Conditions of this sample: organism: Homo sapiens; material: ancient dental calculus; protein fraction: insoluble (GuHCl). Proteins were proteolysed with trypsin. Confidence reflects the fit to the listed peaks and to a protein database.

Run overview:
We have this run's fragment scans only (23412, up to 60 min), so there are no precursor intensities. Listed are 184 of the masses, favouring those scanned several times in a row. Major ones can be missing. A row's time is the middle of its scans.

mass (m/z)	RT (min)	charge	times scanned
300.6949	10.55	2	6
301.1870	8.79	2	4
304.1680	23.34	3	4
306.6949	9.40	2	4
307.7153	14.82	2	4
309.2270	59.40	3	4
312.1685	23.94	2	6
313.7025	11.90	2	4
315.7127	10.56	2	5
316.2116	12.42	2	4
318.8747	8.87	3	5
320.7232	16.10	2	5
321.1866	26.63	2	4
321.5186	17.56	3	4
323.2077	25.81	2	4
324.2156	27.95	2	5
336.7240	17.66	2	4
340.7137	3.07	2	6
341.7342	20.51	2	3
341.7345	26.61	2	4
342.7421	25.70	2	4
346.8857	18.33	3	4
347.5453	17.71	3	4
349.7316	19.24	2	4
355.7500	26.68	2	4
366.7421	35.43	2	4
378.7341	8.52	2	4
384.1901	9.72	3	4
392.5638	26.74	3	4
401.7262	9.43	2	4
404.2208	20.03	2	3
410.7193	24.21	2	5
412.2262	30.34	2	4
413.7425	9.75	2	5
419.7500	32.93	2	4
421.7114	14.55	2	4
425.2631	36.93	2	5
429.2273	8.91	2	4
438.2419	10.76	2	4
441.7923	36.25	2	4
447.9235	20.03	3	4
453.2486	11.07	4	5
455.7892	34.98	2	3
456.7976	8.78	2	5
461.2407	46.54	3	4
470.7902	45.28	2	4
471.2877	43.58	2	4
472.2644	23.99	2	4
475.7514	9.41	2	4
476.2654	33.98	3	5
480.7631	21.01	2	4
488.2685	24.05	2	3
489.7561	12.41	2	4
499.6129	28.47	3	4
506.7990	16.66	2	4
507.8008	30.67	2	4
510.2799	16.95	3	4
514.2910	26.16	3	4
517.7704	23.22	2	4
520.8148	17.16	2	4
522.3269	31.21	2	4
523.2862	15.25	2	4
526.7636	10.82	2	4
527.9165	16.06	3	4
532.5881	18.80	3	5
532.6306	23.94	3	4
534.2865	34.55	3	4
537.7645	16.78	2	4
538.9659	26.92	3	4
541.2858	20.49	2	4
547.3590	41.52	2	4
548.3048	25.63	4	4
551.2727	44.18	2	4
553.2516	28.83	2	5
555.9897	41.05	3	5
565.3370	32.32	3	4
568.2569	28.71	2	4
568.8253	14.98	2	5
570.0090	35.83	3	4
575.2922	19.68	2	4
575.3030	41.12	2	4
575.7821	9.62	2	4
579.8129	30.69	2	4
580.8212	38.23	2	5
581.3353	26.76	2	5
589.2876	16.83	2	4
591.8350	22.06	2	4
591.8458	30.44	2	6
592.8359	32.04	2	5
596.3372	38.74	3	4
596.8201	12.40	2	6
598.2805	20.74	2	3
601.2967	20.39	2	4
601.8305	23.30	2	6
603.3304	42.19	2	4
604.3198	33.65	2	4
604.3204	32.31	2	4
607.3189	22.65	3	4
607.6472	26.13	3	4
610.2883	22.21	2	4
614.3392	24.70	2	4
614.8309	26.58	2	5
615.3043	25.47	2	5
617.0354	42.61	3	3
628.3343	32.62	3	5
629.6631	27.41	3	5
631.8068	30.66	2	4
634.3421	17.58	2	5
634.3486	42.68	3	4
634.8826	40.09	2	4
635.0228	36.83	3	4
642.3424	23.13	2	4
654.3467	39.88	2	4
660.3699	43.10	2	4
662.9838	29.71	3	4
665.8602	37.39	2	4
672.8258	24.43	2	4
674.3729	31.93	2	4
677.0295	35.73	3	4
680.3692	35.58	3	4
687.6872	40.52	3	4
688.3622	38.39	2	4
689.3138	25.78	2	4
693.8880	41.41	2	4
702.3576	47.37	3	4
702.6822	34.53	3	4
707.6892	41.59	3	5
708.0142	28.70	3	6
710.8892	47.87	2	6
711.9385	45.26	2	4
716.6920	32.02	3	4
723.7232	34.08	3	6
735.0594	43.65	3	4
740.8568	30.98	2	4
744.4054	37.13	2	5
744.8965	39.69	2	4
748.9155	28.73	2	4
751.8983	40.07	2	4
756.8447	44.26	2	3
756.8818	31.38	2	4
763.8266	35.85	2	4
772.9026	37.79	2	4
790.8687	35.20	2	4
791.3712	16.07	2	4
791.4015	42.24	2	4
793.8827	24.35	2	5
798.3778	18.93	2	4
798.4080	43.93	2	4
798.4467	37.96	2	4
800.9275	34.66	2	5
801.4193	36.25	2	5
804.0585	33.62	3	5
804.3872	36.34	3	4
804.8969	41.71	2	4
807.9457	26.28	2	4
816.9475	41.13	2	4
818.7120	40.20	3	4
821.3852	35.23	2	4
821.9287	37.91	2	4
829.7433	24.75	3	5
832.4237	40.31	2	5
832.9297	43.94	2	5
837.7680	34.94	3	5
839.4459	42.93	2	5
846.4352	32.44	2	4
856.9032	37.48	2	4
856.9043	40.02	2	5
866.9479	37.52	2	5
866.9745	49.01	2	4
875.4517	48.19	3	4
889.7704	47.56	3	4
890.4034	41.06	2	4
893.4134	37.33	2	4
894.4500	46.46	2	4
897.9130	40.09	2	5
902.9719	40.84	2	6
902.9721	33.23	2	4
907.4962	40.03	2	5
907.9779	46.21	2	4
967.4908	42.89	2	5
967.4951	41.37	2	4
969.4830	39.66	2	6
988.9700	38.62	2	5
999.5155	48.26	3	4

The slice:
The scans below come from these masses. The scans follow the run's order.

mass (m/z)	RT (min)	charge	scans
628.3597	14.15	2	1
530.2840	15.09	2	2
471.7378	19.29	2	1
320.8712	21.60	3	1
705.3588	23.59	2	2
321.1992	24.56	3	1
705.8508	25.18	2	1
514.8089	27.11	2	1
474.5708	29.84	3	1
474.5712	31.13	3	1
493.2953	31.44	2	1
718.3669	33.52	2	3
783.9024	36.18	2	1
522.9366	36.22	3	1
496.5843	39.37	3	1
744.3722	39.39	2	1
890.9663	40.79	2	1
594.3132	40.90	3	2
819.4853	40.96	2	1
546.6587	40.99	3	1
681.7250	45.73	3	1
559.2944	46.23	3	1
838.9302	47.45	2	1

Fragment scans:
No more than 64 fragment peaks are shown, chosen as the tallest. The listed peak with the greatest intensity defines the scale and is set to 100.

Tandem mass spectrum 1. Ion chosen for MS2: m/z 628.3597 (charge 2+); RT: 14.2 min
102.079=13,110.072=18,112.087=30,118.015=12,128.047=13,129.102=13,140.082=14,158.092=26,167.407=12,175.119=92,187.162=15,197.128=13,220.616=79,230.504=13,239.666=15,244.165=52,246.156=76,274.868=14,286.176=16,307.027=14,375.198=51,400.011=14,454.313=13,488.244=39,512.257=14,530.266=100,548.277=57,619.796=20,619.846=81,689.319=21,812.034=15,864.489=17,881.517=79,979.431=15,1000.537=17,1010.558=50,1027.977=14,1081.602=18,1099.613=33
Explained peaks: 112.087: imm. R-NH3, 158.092: y(1)-NH3, 175.119: y(1), 246.156: y(2), 375.198: y(3), 454.313: b(4), 619.846: prec-NH3 2+, 689.319: y(6), 864.489: b(8)-NH3, 881.517: b(8), 1000.537: y(9), 1010.558: b(9), 1081.602: b(10), 1099.613: y(10)
Leading candidate: RVVVLAQDEAR
Certainty: very strong, 99%

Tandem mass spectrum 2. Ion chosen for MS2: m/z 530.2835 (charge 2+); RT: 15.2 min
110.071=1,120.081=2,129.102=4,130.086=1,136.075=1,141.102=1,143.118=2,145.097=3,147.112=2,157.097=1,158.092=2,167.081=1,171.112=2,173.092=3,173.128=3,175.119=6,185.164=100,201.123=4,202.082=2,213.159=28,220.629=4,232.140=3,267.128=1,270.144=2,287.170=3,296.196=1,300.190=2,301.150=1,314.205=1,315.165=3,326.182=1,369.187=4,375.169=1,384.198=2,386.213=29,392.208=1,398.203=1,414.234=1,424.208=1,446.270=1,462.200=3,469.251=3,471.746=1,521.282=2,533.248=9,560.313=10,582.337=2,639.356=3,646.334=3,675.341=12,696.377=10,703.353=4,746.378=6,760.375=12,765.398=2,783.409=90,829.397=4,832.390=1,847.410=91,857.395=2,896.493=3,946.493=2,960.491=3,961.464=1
Explained peaks: 143.118: int(GL-CO), 158.092: y(1)-NH3, 171.112: int(GL), 173.128: int(IS-CO), 175.119: y(1), 185.164: a(2), 201.123: int(IS), 202.082: int(SGG), 213.159: b(2), 232.140: y(2), 267.128: y(5) 2+, 300.190: b(3), 315.165: int(ISGG), 369.187: y(4)-NH3, 375.169: int(GGLM[Oxidation]), 386.213: y(4), 392.208: y(9)-CH4SO 2+, 414.234: b(5), 424.208: y(9) 2+, 469.251: y(5)-CH4SO, 471.746: y(10)-H2O 2+, 521.282: prec-H2O 2+, 533.248: y(5), 582.337: y(6)-CH4SO, 639.356: y(7)-CH4SO, 646.334: y(6), 696.377: y(8)-CH4SO, 703.353: y(7), 760.375: y(8), 783.409: y(9)-CH4SO, 829.397: y(9)-H2O, 847.410: y(9), 896.493: y(10)-CH4SO, 960.491: y(10)
Leading candidate: VISGGLM[Oxidation]PGGR
Certainty: very strong, 99%

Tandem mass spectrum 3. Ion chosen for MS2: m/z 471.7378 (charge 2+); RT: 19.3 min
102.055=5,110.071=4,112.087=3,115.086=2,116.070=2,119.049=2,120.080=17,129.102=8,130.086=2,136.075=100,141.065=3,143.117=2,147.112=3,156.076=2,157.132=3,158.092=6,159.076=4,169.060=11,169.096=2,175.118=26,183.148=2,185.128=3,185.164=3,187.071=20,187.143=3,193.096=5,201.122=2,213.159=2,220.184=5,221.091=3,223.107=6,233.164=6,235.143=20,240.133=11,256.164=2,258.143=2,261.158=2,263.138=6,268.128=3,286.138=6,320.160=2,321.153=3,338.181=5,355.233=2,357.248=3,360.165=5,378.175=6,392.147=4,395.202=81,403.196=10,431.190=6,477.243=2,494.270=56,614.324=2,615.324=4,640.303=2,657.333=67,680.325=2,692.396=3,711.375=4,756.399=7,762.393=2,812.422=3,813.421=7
Explained peaks: 102.055: a(1), 112.087: imm. R-NH3, 136.075: imm. Y, 158.092: y(1)-NH3, 159.076: a(2), 169.060: b(2)-H2O, 175.118: y(1), 187.071: b(2), 193.096: int(GY-CO), 221.091: int(GY), 235.143: int(VY-CO), 258.143: a(3), 263.138: int(VY), 268.128: b(3)-H2O, 286.138: b(3), 320.160: int(GVY), 321.153: y(2)-NH3, 338.181: y(2), 378.175: y(3)-NH3, 395.202: y(3), 431.190: b(4)-H2O, 477.243: y(4)-NH3, 494.270: y(4), 640.303: y(5)-NH3, 657.333: y(5), 756.399: y(6), 813.421: y(7)
Leading candidate: EGVYVGYR
Certainty: very strong, 99%

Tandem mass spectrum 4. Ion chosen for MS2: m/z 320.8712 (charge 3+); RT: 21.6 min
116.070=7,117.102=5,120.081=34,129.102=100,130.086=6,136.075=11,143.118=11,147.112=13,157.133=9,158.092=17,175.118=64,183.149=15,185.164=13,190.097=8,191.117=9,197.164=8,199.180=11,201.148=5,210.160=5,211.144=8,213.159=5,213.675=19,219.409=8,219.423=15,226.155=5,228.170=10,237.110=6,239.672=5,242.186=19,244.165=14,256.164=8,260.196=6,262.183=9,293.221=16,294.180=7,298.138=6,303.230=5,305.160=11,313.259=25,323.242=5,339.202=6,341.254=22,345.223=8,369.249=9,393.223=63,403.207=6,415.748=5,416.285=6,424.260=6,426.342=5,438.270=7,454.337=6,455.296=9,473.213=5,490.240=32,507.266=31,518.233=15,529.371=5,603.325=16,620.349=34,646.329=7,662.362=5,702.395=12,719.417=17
Explained peaks: 120.081: imm. F, 158.092: y(1)-NH3, 175.118: y(1), 185.164: int(VI-CO), 213.159: int(VI), 228.170: int(KV), 242.186: b(2), 305.160: y(2)-NH3, 313.259: a(3), 323.242: b(3)-H2O, 341.254: b(3), 393.223: y(3), 415.748: y(7)-NH3 2+, 424.260: y(7) 2+, 426.342: a(4), 454.337: b(4), 455.296: int(KVIN), 490.240: y(4)-NH3, 507.266: y(4), 603.325: y(5)-NH3, 620.349: y(5), 702.395: y(6)-NH3, 719.417: y(6)
Leading candidate: LKVINAFR
Certainty: strong, 95%

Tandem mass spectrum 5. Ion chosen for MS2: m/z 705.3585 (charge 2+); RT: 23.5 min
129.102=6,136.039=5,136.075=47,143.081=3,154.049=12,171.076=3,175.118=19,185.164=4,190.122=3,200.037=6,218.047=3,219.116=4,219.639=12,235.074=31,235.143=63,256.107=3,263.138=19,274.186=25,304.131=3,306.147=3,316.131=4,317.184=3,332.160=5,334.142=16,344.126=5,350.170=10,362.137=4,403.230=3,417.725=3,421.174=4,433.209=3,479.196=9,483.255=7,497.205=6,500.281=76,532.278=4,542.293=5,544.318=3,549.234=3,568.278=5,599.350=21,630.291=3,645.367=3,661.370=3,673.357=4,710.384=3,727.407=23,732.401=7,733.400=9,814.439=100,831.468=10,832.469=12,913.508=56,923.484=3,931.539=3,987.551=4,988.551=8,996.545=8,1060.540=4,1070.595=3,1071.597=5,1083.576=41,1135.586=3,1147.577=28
Explained peaks: 136.075: imm. Y, 175.118: y(1), 235.074: int(SM[Oxidation]), 235.143: a(2), 263.138: b(2), 274.186: y(2), 316.131: int(VSM[Oxidation]-H2O), 332.160: b(3)-H2O, 334.142: int(VSM[Oxidation]), 350.170: b(3), 403.230: y(3), 421.174: int(SM[Oxidation]VS), 433.209: b(4)-CH4SO, 479.196: b(4)-H2O, 483.255: y(4)-NH3, 497.205: b(4), 500.281: y(4), 532.278: b(5)-CH4SO, 599.350: y(5), 673.357: prec-CH4SO 2+, 710.384: y(6)-NH3, 727.407: y(6), 814.439: y(7), 913.508: y(8), 996.545: y(9)-CH4SO, 1060.540: y(9), 1083.576: y(10)-CH4SO, 1147.577: y(10)
Leading candidate: YVSM[Oxidation]VSQVPEVR
Certainty: very strong, 99%

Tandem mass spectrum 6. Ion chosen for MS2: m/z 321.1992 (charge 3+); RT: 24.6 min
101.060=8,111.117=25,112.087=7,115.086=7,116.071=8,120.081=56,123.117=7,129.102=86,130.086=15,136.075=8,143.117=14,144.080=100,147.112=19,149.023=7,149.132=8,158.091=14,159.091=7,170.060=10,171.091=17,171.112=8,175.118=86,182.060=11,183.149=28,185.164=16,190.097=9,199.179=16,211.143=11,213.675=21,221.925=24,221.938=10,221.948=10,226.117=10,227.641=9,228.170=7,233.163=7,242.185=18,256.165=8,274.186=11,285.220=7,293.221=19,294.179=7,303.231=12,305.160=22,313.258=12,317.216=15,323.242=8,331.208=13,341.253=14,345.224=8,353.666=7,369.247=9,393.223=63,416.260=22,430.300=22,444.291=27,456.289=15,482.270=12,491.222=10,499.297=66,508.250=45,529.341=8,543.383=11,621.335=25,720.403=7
Compared with scan 4, this peptide measures about 0.98 Da heavier. Shared peaks include that scan's b(2), b(3), y(1) and y(3). Shifted by that mass: scan 4's y(4) to 508.250, y(5) to 621.335, y(6) to 720.403.
Explained peaks: 112.087: imm. R-NH3, 120.081: imm. F, 158.091: y(1)-NH3, 175.118: y(1), 242.185: b(2), 305.160: y(2)-NH3, 313.258: a(3), 323.242: b(3)-H2O, 341.253: b(3), 393.223: y(3), 491.222: y(4)-NH3, 508.250: y(4), 621.335: y(5), 720.403: y(6)
Leading candidate: LKVIN[Deamidated]AFR
Certainty: very strong, 99%

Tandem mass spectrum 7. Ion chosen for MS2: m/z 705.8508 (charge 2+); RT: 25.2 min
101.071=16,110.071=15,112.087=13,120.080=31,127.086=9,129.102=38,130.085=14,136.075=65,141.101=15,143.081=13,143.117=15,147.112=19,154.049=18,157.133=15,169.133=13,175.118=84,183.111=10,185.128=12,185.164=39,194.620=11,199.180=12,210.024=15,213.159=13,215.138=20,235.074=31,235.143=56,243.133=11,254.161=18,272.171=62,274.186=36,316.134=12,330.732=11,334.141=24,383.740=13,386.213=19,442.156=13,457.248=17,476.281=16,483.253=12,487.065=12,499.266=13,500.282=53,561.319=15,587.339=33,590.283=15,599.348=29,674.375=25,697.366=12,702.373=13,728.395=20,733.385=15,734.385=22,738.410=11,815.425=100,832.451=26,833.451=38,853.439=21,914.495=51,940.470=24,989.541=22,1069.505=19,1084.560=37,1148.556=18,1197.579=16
Against scan 5, this peptide measures about 0.98 Da heavier. The peaks in common include scan 5's y(1), y(2), y(4) and y(5). Moved by the same mass: that scan's y(6) to 728.395, y(7) to 815.425, y(8) to 914.495, y(10) to 1148.556.
Explained peaks: 112.087: imm. R-NH3, 136.075: imm. Y, 175.118: y(1), 235.143: a(2), 274.186: y(2), 316.134: int(VSM[Oxidation]-H2O), 334.141: int(VSM[Oxidation]), 483.253: y(4)-NH3, 500.282: y(4), 599.348: y(5), 728.395: y(6), 815.425: y(7), 914.495: y(8), 1084.560: y(10)-CH4SO, 1148.556: y(10)
Leading candidate: YVSM[Oxidation]VSQ[Deamidated]VPEVR
Certainty: very strong, 99%

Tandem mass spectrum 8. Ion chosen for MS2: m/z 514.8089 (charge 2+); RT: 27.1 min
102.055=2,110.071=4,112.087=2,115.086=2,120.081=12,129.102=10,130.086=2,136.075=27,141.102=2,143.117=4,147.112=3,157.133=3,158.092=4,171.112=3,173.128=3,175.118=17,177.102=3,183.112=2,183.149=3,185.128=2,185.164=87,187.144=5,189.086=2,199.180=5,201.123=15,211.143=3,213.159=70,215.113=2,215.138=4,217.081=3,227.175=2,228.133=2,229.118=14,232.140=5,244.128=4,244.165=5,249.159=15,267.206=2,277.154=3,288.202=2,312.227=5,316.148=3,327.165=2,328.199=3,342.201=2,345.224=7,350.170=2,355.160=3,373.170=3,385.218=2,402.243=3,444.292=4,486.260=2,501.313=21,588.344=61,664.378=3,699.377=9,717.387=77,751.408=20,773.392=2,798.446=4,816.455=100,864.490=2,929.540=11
Explained peaks: 102.055: imm. E, 112.087: imm. R-NH3, 143.117: int(GI-CO), 158.092: y(1)-NH3, 171.112: int(GI), 175.118: y(1), 185.164: a(2), 189.086: int(ES-CO), 201.123: int(VE-CO), 213.159: b(2), 215.113: y(2)-NH3, 217.081: int(ES), 229.118: int(VE), 232.140: y(2), 312.227: b(3), 316.148: int(VES), 342.201: int(LVE), 373.170: int(VESG), 444.292: y(4), 501.313: y(5), 588.344: y(6), 699.377: y(7)-H2O, 717.387: y(7), 798.446: y(8)-H2O, 816.455: y(8), 929.540: y(9)
Leading candidate: VLVESGIVGR
Certainty: strong, 95%

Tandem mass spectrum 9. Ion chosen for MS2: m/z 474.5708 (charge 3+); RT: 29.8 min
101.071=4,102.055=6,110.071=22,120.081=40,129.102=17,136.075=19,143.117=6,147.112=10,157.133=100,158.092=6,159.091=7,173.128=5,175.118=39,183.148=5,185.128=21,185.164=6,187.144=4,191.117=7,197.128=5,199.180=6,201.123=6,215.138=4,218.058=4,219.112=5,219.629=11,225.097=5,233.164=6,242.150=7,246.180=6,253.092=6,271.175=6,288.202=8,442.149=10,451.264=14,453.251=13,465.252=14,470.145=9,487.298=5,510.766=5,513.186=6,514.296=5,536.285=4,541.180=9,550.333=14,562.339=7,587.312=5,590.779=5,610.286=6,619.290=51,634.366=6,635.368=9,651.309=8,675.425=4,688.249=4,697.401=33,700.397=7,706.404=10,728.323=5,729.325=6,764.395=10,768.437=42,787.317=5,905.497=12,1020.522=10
Explained peaks: 110.071: imm. H, 120.081: imm. F, 136.075: imm. Y, 157.133: a(2), 158.092: y(1)-NH3, 175.118: y(1), 185.128: b(2), 191.117: int(AF-CO), 218.058: int(GC[Carbamidomethyl]), 219.112: int(AF), 225.097: int(DH-CO), 242.150: b(3), 253.092: int(DH), 271.175: y(2)-NH3, 288.202: y(2), 451.264: y(3), 453.251: y(7) 2+, 470.145: int(GC[Carbamidomethyl]DH), 510.766: y(8) 2+, 550.333: y(4), 590.779: y(9) 2+, 610.286: y(10)-H2O 2+, 619.290: y(10) 2+, 697.401: y(5), 768.437: y(6), 905.497: y(7), 1020.522: y(8)
Leading candidate: AIGC[Carbamidomethyl]DHAFVYLR
Certainty: very strong, 99%

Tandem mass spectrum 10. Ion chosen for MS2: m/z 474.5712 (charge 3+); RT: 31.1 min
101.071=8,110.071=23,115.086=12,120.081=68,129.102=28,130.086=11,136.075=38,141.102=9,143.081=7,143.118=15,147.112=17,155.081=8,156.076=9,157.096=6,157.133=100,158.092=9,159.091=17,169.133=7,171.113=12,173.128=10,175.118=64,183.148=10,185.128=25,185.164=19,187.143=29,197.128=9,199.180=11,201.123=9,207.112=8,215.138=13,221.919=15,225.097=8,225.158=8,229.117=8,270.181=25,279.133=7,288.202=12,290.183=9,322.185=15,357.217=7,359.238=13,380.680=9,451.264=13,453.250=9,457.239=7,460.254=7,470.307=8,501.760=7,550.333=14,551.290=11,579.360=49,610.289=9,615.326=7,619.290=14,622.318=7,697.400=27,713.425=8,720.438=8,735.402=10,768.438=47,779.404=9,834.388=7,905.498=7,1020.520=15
The same precursor as scan 9. The peaks in common include scan 9's y(3), y(4), y(5), y(6), y(7), y(7) 2+, y(8) and y(10) 2+.
Explained peaks: 110.071: imm. H, 120.081: imm. F, 136.075: imm. Y, 143.118: int(IG-CO), 157.133: a(2), 158.092: y(1)-NH3, 171.113: int(IG), 175.118: y(1), 185.128: b(2), 288.202: y(2), 451.264: y(3), 453.250: y(7) 2+, 501.760: y(8)-H2O 2+, 550.333: y(4), 610.289: y(10)-H2O 2+, 619.290: y(10) 2+, 697.400: y(5), 768.438: y(6), 905.498: y(7), 1020.520: y(8)
Leading candidate: AIGC[Carbamidomethyl]DHAFVYLR
Certainty: very strong, 99%

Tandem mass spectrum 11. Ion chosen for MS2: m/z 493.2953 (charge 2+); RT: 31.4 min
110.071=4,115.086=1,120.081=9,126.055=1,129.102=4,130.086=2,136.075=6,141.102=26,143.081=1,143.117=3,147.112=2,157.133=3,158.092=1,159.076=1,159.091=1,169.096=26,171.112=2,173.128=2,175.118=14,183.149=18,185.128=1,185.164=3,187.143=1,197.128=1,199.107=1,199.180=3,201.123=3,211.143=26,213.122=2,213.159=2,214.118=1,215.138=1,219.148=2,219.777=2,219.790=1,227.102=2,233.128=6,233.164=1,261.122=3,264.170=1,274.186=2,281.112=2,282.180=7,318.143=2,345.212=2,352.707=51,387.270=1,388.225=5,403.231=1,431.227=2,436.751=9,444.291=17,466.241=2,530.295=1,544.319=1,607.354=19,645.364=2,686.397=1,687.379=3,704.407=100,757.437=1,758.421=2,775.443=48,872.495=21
Explained peaks: 136.075: imm. Y, 141.102: int(PA-CO), 143.117: int(GL-CO), 158.092: y(1)-NH3, 169.096: int(PA), 171.112: int(GL), 175.118: y(1), 183.149: a(2), 185.164: int(LV-CO), 211.143: b(2), 213.159: int(LV), 233.128: int(PY-CO), 261.122: int(PY), 264.170: b(3)-H2O, 274.186: y(2), 282.180: b(3), 318.143: int(PYG), 352.707: y(6) 2+, 387.270: y(3), 388.225: y(7) 2+, 431.227: int(PYGL), 436.751: y(8) 2+, 444.291: y(4), 530.295: int(PYGLV), 607.354: y(5), 687.379: y(6)-NH3, 704.407: y(6), 758.421: y(7)-NH3, 775.443: y(7), 872.495: y(8)
Leading candidate: LPAPYGLVR
Certainty: very strong, 99%

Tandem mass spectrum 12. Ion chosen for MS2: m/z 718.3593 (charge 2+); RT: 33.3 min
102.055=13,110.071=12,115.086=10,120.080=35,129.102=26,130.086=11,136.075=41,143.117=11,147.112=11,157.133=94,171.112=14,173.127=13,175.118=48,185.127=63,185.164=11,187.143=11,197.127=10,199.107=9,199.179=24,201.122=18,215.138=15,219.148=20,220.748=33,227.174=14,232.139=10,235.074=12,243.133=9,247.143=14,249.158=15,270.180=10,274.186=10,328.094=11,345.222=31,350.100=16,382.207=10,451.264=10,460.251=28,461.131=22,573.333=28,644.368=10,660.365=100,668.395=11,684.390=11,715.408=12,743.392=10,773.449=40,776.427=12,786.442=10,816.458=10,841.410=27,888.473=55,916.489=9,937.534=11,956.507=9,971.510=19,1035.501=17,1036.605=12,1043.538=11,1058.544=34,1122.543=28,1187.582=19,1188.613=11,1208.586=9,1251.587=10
Explained peaks: 102.055: imm. E, 143.117: int(AV-CO), 157.133: a(2), 171.112: int(AV), 173.127: int(IS-CO), 175.118: y(1), 185.127: b(2), 201.122: int(IS), 215.138: int(LE-CO), 235.074: int(SM[Oxidation]), 243.133: int(LE), 274.186: y(2), 345.222: y(3), 350.100: int(SM[Oxidation]D), 460.251: y(4), 573.333: y(5), 660.365: y(6), 773.449: y(7), 888.473: y(8), 971.510: y(9)-CH4SO, 1035.501: y(9), 1058.544: y(10)-CH4SO, 1122.543: y(10), 1187.582: y(11)-CH4SO, 1251.587: y(11)
Leading candidate: ALESM[Oxidation]DISLDAVR
Certainty: very strong, 99%

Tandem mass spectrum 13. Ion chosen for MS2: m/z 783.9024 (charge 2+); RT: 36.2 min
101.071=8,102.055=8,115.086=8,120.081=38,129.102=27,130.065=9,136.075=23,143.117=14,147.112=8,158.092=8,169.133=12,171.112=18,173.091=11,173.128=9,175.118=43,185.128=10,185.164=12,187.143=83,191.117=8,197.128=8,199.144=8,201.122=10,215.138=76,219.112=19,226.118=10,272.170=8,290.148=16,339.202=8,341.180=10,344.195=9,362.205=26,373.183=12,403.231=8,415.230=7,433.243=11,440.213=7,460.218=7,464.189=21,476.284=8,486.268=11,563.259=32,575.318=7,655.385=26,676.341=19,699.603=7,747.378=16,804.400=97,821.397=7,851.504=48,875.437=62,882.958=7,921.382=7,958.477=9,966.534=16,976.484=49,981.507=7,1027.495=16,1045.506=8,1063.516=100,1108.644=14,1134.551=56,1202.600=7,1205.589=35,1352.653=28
Explained peaks: 102.055: imm. E, 120.081: imm. F, 158.092: y(1)-NH3, 173.091: int(TA), 175.118: y(1), 185.128: int(AI), 187.143: a(2), 191.117: int(FA-CO), 197.128: b(2)-H2O, 215.138: b(2), 219.112: int(FA), 290.148: int(FAA), 344.195: b(3)-H2O, 362.205: b(3), 403.231: int(IFAA), 415.230: b(4)-H2O, 433.243: b(4), 464.189: y(3), 486.268: b(5)-H2O, 563.259: y(4), 676.341: y(5), 747.378: y(6), 804.400: y(7), 875.437: y(8), 958.477: y(9)-H2O, 976.484: y(9), 1045.506: y(10)-H2O, 1063.516: y(10), 1134.551: y(11), 1205.589: y(12), 1352.653: y(13)
Leading candidate: TIFAASTAGAIVC[Carbamidomethyl]ER
Certainty: very strong, 99%

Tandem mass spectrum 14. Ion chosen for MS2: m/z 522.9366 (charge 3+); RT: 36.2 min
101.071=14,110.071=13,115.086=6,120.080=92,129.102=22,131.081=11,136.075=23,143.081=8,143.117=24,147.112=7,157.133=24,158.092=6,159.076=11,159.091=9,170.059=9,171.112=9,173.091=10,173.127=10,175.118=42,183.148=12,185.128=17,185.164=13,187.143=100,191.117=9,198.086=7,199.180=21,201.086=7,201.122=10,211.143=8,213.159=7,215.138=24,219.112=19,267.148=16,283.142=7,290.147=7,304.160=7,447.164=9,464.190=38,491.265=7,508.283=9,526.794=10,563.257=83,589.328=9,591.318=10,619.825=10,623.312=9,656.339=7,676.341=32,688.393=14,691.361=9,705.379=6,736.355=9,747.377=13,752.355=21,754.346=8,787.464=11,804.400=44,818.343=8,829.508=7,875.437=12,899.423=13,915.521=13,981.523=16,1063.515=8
Same neutral mass as scan 13, in a different charge state and at about the same time. The peaks in common include scan 13's y(1), y(3), y(4), y(5), y(6), y(7), y(8) and y(10).
Explained peaks: 115.086: int(AA-CO), 120.080: imm. F, 131.081: int(AS-CO), 143.081: int(AA), 157.133: int(AI-CO), 158.092: y(1)-NH3, 159.076: int(AS), 173.091: int(TA), 175.118: y(1), 185.128: int(AI), 185.164: int(IV-CO), 187.143: a(2), 191.117: int(FA-CO), 213.159: int(IV), 215.138: b(2), 219.112: int(FA), 290.147: int(FAA), 304.160: y(2), 447.164: y(3)-NH3, 464.190: y(3), 563.257: y(4), 676.341: y(5), 747.377: y(6), 804.400: y(7), 875.437: y(8), 1063.515: y(10)
Leading candidate: TIFAASTAGAIVC[Carbamidomethyl]ER
Certainty: very strong, 99%

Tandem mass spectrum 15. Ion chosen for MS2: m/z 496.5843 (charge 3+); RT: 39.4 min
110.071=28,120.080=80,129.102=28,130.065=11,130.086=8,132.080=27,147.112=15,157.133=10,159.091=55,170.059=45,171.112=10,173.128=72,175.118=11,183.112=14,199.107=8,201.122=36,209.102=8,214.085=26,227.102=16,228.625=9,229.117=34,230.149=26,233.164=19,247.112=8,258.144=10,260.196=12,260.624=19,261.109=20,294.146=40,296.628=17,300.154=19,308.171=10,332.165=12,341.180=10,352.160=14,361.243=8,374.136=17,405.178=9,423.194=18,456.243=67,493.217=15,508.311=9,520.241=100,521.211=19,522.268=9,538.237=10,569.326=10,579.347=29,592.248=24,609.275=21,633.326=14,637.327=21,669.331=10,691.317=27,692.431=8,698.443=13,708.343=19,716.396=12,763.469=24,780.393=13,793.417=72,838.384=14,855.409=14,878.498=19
Explained peaks: 110.071: imm. H, 120.080: imm. F, 129.102: y(1)-H2O, 130.086: y(1)-NH3, 147.112: y(1), 159.091: imm. W, 228.625: y(4)-CH4SO 2+, 230.149: y(2)-CH4SO, 260.624: y(4) 2+, 294.146: y(2), 308.171: int(VHA), 352.160: int(DVH), 374.136: int(PEM[Oxidation]), 405.178: y(3)-H2O, 423.194: int(DVHA), 456.243: y(4)-CH4SO, 520.241: y(4), 538.237: b(4), 569.326: y(5)-CH4SO, 609.275: b(5), 633.326: y(5), 708.343: b(6), 716.396: y(6)-CH4SO, 780.393: y(6), 855.409: b(7)
Leading candidate: WDVHAVFLPEM[Oxidation]K
Certainty: very strong, 99%

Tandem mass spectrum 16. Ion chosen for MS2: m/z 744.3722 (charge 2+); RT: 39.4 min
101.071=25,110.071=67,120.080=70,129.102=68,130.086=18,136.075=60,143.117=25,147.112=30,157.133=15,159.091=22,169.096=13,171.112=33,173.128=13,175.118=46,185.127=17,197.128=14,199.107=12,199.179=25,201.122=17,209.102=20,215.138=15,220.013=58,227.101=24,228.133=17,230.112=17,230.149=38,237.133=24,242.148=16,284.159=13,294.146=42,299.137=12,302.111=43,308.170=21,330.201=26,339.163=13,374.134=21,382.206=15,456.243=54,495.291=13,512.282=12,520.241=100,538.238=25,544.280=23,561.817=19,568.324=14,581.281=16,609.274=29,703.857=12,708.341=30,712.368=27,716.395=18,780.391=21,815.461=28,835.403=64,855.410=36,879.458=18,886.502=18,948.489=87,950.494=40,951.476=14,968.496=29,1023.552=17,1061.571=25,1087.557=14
Same neutral mass as scan 15, in a different charge state and at about the same time. Recurring here: that scan's b(4), b(5), b(6), b(7), y(1), y(2), y(4) and y(6).
Explained peaks: 110.071: imm. H, 120.080: imm. F, 129.102: y(1)-H2O, 130.086: y(1)-NH3, 147.112: y(1), 159.091: imm. W, 230.149: y(2)-CH4SO, 294.146: y(2), 302.111: b(2), 308.170: int(VHA), 374.134: int(PEM[Oxidation]), 456.243: y(4)-CH4SO, 512.282: y(9)-CH4SO 2+, 520.241: y(4), 538.238: b(4), 544.280: y(9) 2+, 581.281: a(5), 609.274: b(5), 708.341: b(6), 712.368: prec-CH4SO 2+, 716.395: y(6)-CH4SO, 780.391: y(6), 815.461: y(7)-CH4SO, 855.410: b(7), 879.458: y(7), 886.502: y(8)-CH4SO, 950.494: y(8), 968.496: b(8), 1023.552: y(9)-CH4SO, 1087.557: y(9)
Leading candidate: WDVHAVFLPEM[Oxidation]K
Certainty: very strong, 99%

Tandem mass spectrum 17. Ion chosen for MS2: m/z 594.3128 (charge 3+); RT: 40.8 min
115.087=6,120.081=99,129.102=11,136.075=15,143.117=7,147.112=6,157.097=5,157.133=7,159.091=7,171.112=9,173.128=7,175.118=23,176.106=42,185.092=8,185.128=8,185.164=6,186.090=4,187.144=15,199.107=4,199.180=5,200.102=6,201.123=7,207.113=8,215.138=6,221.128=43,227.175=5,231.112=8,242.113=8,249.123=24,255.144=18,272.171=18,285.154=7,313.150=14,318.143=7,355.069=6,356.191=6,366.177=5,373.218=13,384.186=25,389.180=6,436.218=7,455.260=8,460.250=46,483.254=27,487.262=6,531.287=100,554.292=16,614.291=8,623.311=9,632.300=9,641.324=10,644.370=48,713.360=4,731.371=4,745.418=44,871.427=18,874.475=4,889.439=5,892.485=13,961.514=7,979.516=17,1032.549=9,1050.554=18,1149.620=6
Explained peaks: -
Leading candidate: none found

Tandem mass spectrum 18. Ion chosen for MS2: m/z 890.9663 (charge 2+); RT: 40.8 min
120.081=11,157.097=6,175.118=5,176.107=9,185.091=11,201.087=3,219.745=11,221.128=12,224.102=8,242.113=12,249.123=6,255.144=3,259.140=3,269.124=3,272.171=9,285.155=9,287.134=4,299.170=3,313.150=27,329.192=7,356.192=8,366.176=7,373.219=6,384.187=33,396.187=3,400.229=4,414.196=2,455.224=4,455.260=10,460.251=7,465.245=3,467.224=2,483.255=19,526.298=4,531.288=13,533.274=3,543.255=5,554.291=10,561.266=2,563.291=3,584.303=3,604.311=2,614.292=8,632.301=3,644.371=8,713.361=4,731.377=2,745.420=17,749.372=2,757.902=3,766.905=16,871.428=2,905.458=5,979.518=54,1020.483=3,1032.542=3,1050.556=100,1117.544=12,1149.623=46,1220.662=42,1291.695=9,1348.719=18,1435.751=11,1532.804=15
Explained peaks: -
Leading candidate: unidentified

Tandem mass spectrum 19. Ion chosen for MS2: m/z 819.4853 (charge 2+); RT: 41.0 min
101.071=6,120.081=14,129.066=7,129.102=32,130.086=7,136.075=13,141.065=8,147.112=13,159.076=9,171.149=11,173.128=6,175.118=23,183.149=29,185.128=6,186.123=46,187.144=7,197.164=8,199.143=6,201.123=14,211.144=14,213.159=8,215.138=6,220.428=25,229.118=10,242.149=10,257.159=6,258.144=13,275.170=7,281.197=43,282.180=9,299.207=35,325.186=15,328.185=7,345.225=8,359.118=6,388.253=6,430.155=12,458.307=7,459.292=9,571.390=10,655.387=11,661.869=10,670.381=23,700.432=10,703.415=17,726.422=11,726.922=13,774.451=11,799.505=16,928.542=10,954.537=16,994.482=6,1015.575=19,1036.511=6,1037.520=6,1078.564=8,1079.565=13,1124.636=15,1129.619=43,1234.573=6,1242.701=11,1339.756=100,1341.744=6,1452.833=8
Explained peaks: 175.118: y(1), 183.149: int(LP-CO), 186.123: b(2), 201.123: int(EV-CO), 211.144: int(LP), 229.118: int(EV), 281.197: b(3)-H2O, 282.180: b(3)-NH3, 299.207: b(3), 325.186: int(PLN), 345.225: y(3), 458.307: y(4), 571.390: y(5), 661.869: y(12)-NH3 2+, 670.381: y(12) 2+, 700.432: y(6), 726.922: y(13) 2+, 799.505: y(7), 928.542: y(8), 1015.575: y(9), 1129.619: y(10), 1242.701: y(11), 1339.756: y(12), 1452.833: y(13)
Leading candidate: GKLPLNSEVEILGIR
Certainty: weak, 50%
Runners-up: GKLPINSEVEILGIR, weak, 50%
Mass alone cannot separate the I and L versions.

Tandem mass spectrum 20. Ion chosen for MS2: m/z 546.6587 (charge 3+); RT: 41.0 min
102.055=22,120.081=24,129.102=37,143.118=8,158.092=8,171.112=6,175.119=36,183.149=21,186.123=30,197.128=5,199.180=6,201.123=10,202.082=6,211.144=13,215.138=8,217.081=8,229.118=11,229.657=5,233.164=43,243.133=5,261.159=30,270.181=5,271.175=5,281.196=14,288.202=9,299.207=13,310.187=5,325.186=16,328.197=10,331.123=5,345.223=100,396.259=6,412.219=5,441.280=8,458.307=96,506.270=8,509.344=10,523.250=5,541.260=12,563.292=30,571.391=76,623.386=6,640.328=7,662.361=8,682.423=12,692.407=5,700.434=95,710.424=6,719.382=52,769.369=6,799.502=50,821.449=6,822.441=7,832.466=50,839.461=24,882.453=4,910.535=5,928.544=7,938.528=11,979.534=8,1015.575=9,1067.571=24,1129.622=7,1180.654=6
Explained peaks: 102.055: imm. E, 143.118: int(LG-CO), 158.092: y(1)-NH3, 171.112: int(LG), 175.119: y(1), 183.149: int(LP-CO), 186.123: b(2), 201.123: int(EV-CO), 202.082: int(NS), 211.144: int(LP), 215.138: int(EI-CO), 217.081: int(SE), 229.118: int(EV), 229.657: y(4) 2+, 243.133: int(EI), 271.175: y(2)-NH3, 281.196: b(3)-H2O, 288.202: y(2), 299.207: b(3), 325.186: int(PLN), 328.197: y(3)-NH3, 331.123: int(NSE), 345.223: y(3), 396.259: b(4), 412.219: int(PLNS), 441.280: y(4)-NH3, 458.307: y(4), 509.344: b(5), 541.260: int(PLNSE), 571.391: y(5), 623.386: b(6), 640.328: int(PLNSEV), 682.423: y(6)-H2O, 692.407: b(7)-H2O, 700.434: y(6), 710.424: b(7), 799.502: y(7), 821.449: b(8)-H2O, 822.441: b(8)-NH3, 839.461: b(8), 910.535: y(8)-H2O, 928.544: y(8), 938.528: b(9), 1015.575: y(9), 1067.571: b(10), 1129.622: y(10), 1180.654: b(11)
Leading candidate: GKLPLNSEVEILGIR
Certainty: weak, 50%
Runners-up: GKLPINSEVEILGIR, weak, 50%
Mass alone cannot separate the I and L versions.

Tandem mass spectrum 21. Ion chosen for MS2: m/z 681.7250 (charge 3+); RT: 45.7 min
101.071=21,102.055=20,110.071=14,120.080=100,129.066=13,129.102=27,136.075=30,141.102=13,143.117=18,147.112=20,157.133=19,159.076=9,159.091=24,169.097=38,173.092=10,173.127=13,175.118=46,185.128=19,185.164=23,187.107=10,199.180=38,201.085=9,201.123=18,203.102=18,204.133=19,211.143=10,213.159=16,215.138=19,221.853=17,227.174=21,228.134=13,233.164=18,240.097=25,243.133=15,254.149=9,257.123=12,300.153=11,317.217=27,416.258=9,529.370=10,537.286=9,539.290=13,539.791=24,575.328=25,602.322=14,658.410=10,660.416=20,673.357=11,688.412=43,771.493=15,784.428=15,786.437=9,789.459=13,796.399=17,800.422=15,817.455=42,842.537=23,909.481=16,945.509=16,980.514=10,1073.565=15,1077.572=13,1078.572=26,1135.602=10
Explained peaks: 101.071: imm. Q, 102.055: imm. E, 120.080: imm. F, 129.102: y(1)-H2O, 147.112: y(1), 187.107: y(2)-NH3, 204.133: y(2), 300.153: int(GLE), 317.217: y(3), 529.370: y(5), 537.286: b(9) 2+, 575.328: b(5), 658.410: y(6), 660.416: a(6), 688.412: b(6), 771.493: y(7), 789.459: a(7), 800.422: b(7)-NH3, 817.455: b(7), 842.537: y(8), 945.509: b(8), 1073.565: b(9)
Leading candidate: RLFTGLEQQQALELVLGK
Certainty: very strong, 99%

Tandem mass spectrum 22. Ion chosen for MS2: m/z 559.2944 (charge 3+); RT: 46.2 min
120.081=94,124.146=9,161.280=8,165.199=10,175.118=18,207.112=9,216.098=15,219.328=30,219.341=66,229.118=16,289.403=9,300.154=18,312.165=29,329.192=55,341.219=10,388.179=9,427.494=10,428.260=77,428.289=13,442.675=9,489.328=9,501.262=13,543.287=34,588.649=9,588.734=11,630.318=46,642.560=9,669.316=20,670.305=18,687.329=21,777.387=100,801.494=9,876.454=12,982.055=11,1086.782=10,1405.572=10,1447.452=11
Explained peaks: 120.081: imm. F, 175.118: y(1), 216.098: b(2), 229.118: int(DL), 300.154: int(LAD), 312.165: y(3)-NH3, 329.192: y(3), 388.179: b(4), 428.260: y(4), 501.262: b(5), 543.287: y(5), 630.318: y(6), 669.316: b(7)-H2O, 670.305: b(7)-NH3, 687.329: b(7), 777.387: y(7), 876.454: y(8)
Leading candidate: TNTALADLVFSDVPGR
Certainty: very strong, 99%

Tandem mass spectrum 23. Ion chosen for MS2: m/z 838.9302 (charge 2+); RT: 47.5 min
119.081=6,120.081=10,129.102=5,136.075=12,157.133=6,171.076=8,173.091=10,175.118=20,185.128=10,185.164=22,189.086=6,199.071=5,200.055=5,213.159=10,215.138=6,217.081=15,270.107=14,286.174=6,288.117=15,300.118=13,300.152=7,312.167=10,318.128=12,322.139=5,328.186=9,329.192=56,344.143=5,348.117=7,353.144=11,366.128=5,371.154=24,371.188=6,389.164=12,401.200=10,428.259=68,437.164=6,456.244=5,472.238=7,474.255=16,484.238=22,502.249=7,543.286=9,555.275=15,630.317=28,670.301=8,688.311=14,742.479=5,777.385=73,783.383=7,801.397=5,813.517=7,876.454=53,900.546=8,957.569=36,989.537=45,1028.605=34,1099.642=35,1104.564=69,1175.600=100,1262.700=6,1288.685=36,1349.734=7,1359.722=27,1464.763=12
Compared with scan 22, the neutral mass is about 0.98 Da heavier. Shared peaks include that scan's y(1), y(3), y(4), y(5), y(6), y(7) and y(8). Moved by the same mass: scan 22's b(2) to 217.081, b(4) to 389.164, b(5) to 502.249, b(7) to 688.311.
Explained peaks: 120.081: imm. F, 157.133: int(AL-CO), 173.091: int(TA), 175.118: y(1), 185.128: int(AL), 185.164: int(LV-CO), 189.086: a(2), 199.071: b(2)-H2O, 200.055: b(2)-NH3, 213.159: int(LV), 217.081: b(2), 270.107: int(N[Deamidated]TA-H2O), 286.174: int(TAL), 288.117: int(N[Deamidated]TA), 300.118: b(3)-H2O, 300.152: int(LAD), 312.167: y(3)-NH3, 318.128: b(3), 328.186: int(DLV), 329.192: y(3), 371.154: b(4)-H2O, 371.188: int(ALAD), 389.164: b(4), 401.200: int(N[Deamidated]TAL), 428.259: y(4), 474.255: a(5), 484.238: b(5)-H2O, 502.249: b(5), 543.286: y(5), 555.275: b(6)-H2O, 630.317: y(6), 670.301: b(7)-H2O, 688.311: b(7), 777.385: y(7), 783.383: b(8)-H2O, 801.397: b(8), 876.454: y(8), 989.537: y(9), 1104.564: y(10), 1175.600: y(11), 1288.685: y(12), 1359.722: y(13)
Leading candidate: TN[Deamidated]TALADLVFSDVPGR
Certainty: strong, 95%

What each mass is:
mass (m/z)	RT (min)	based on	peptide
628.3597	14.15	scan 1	RVVVLAQDEAR
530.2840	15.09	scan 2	VISGGLM[Oxidation]PGGR
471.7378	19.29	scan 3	EGVYVGYR
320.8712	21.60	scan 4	LKVINAFR
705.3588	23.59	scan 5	YVSM[Oxidation]VSQVPEVR
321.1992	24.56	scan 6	LKVIN[Deamidated]AFR
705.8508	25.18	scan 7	YVSM[Oxidation]VSQ[Deamidated]VPEVR
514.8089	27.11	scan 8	VLVESGIVGR
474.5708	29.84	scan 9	AIGC[Carbamidomethyl]DHAFVYLR
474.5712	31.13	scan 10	AIGC[Carbamidomethyl]DHAFVYLR
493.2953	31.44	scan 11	LPAPYGLVR
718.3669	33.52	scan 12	ALESM[Oxidation]DISLDAVR
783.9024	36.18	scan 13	TIFAASTAGAIVC[Carbamidomethyl]ER
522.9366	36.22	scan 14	TIFAASTAGAIVC[Carbamidomethyl]ER
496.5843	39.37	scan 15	WDVHAVFLPEM[Oxidation]K
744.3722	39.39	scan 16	WDVHAVFLPEM[Oxidation]K
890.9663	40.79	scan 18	unknown
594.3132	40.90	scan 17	unknown
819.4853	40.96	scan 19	GKLPLNSEVEILGIR (I or L uncertain)
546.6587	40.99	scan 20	GKLPLNSEVEILGIR (I or L uncertain)
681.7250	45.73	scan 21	RLFTGLEQQQALELVLGK
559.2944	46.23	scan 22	TNTALADLVFSDVPGR
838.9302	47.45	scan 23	TN[Deamidated]TALADLVFSDVPGR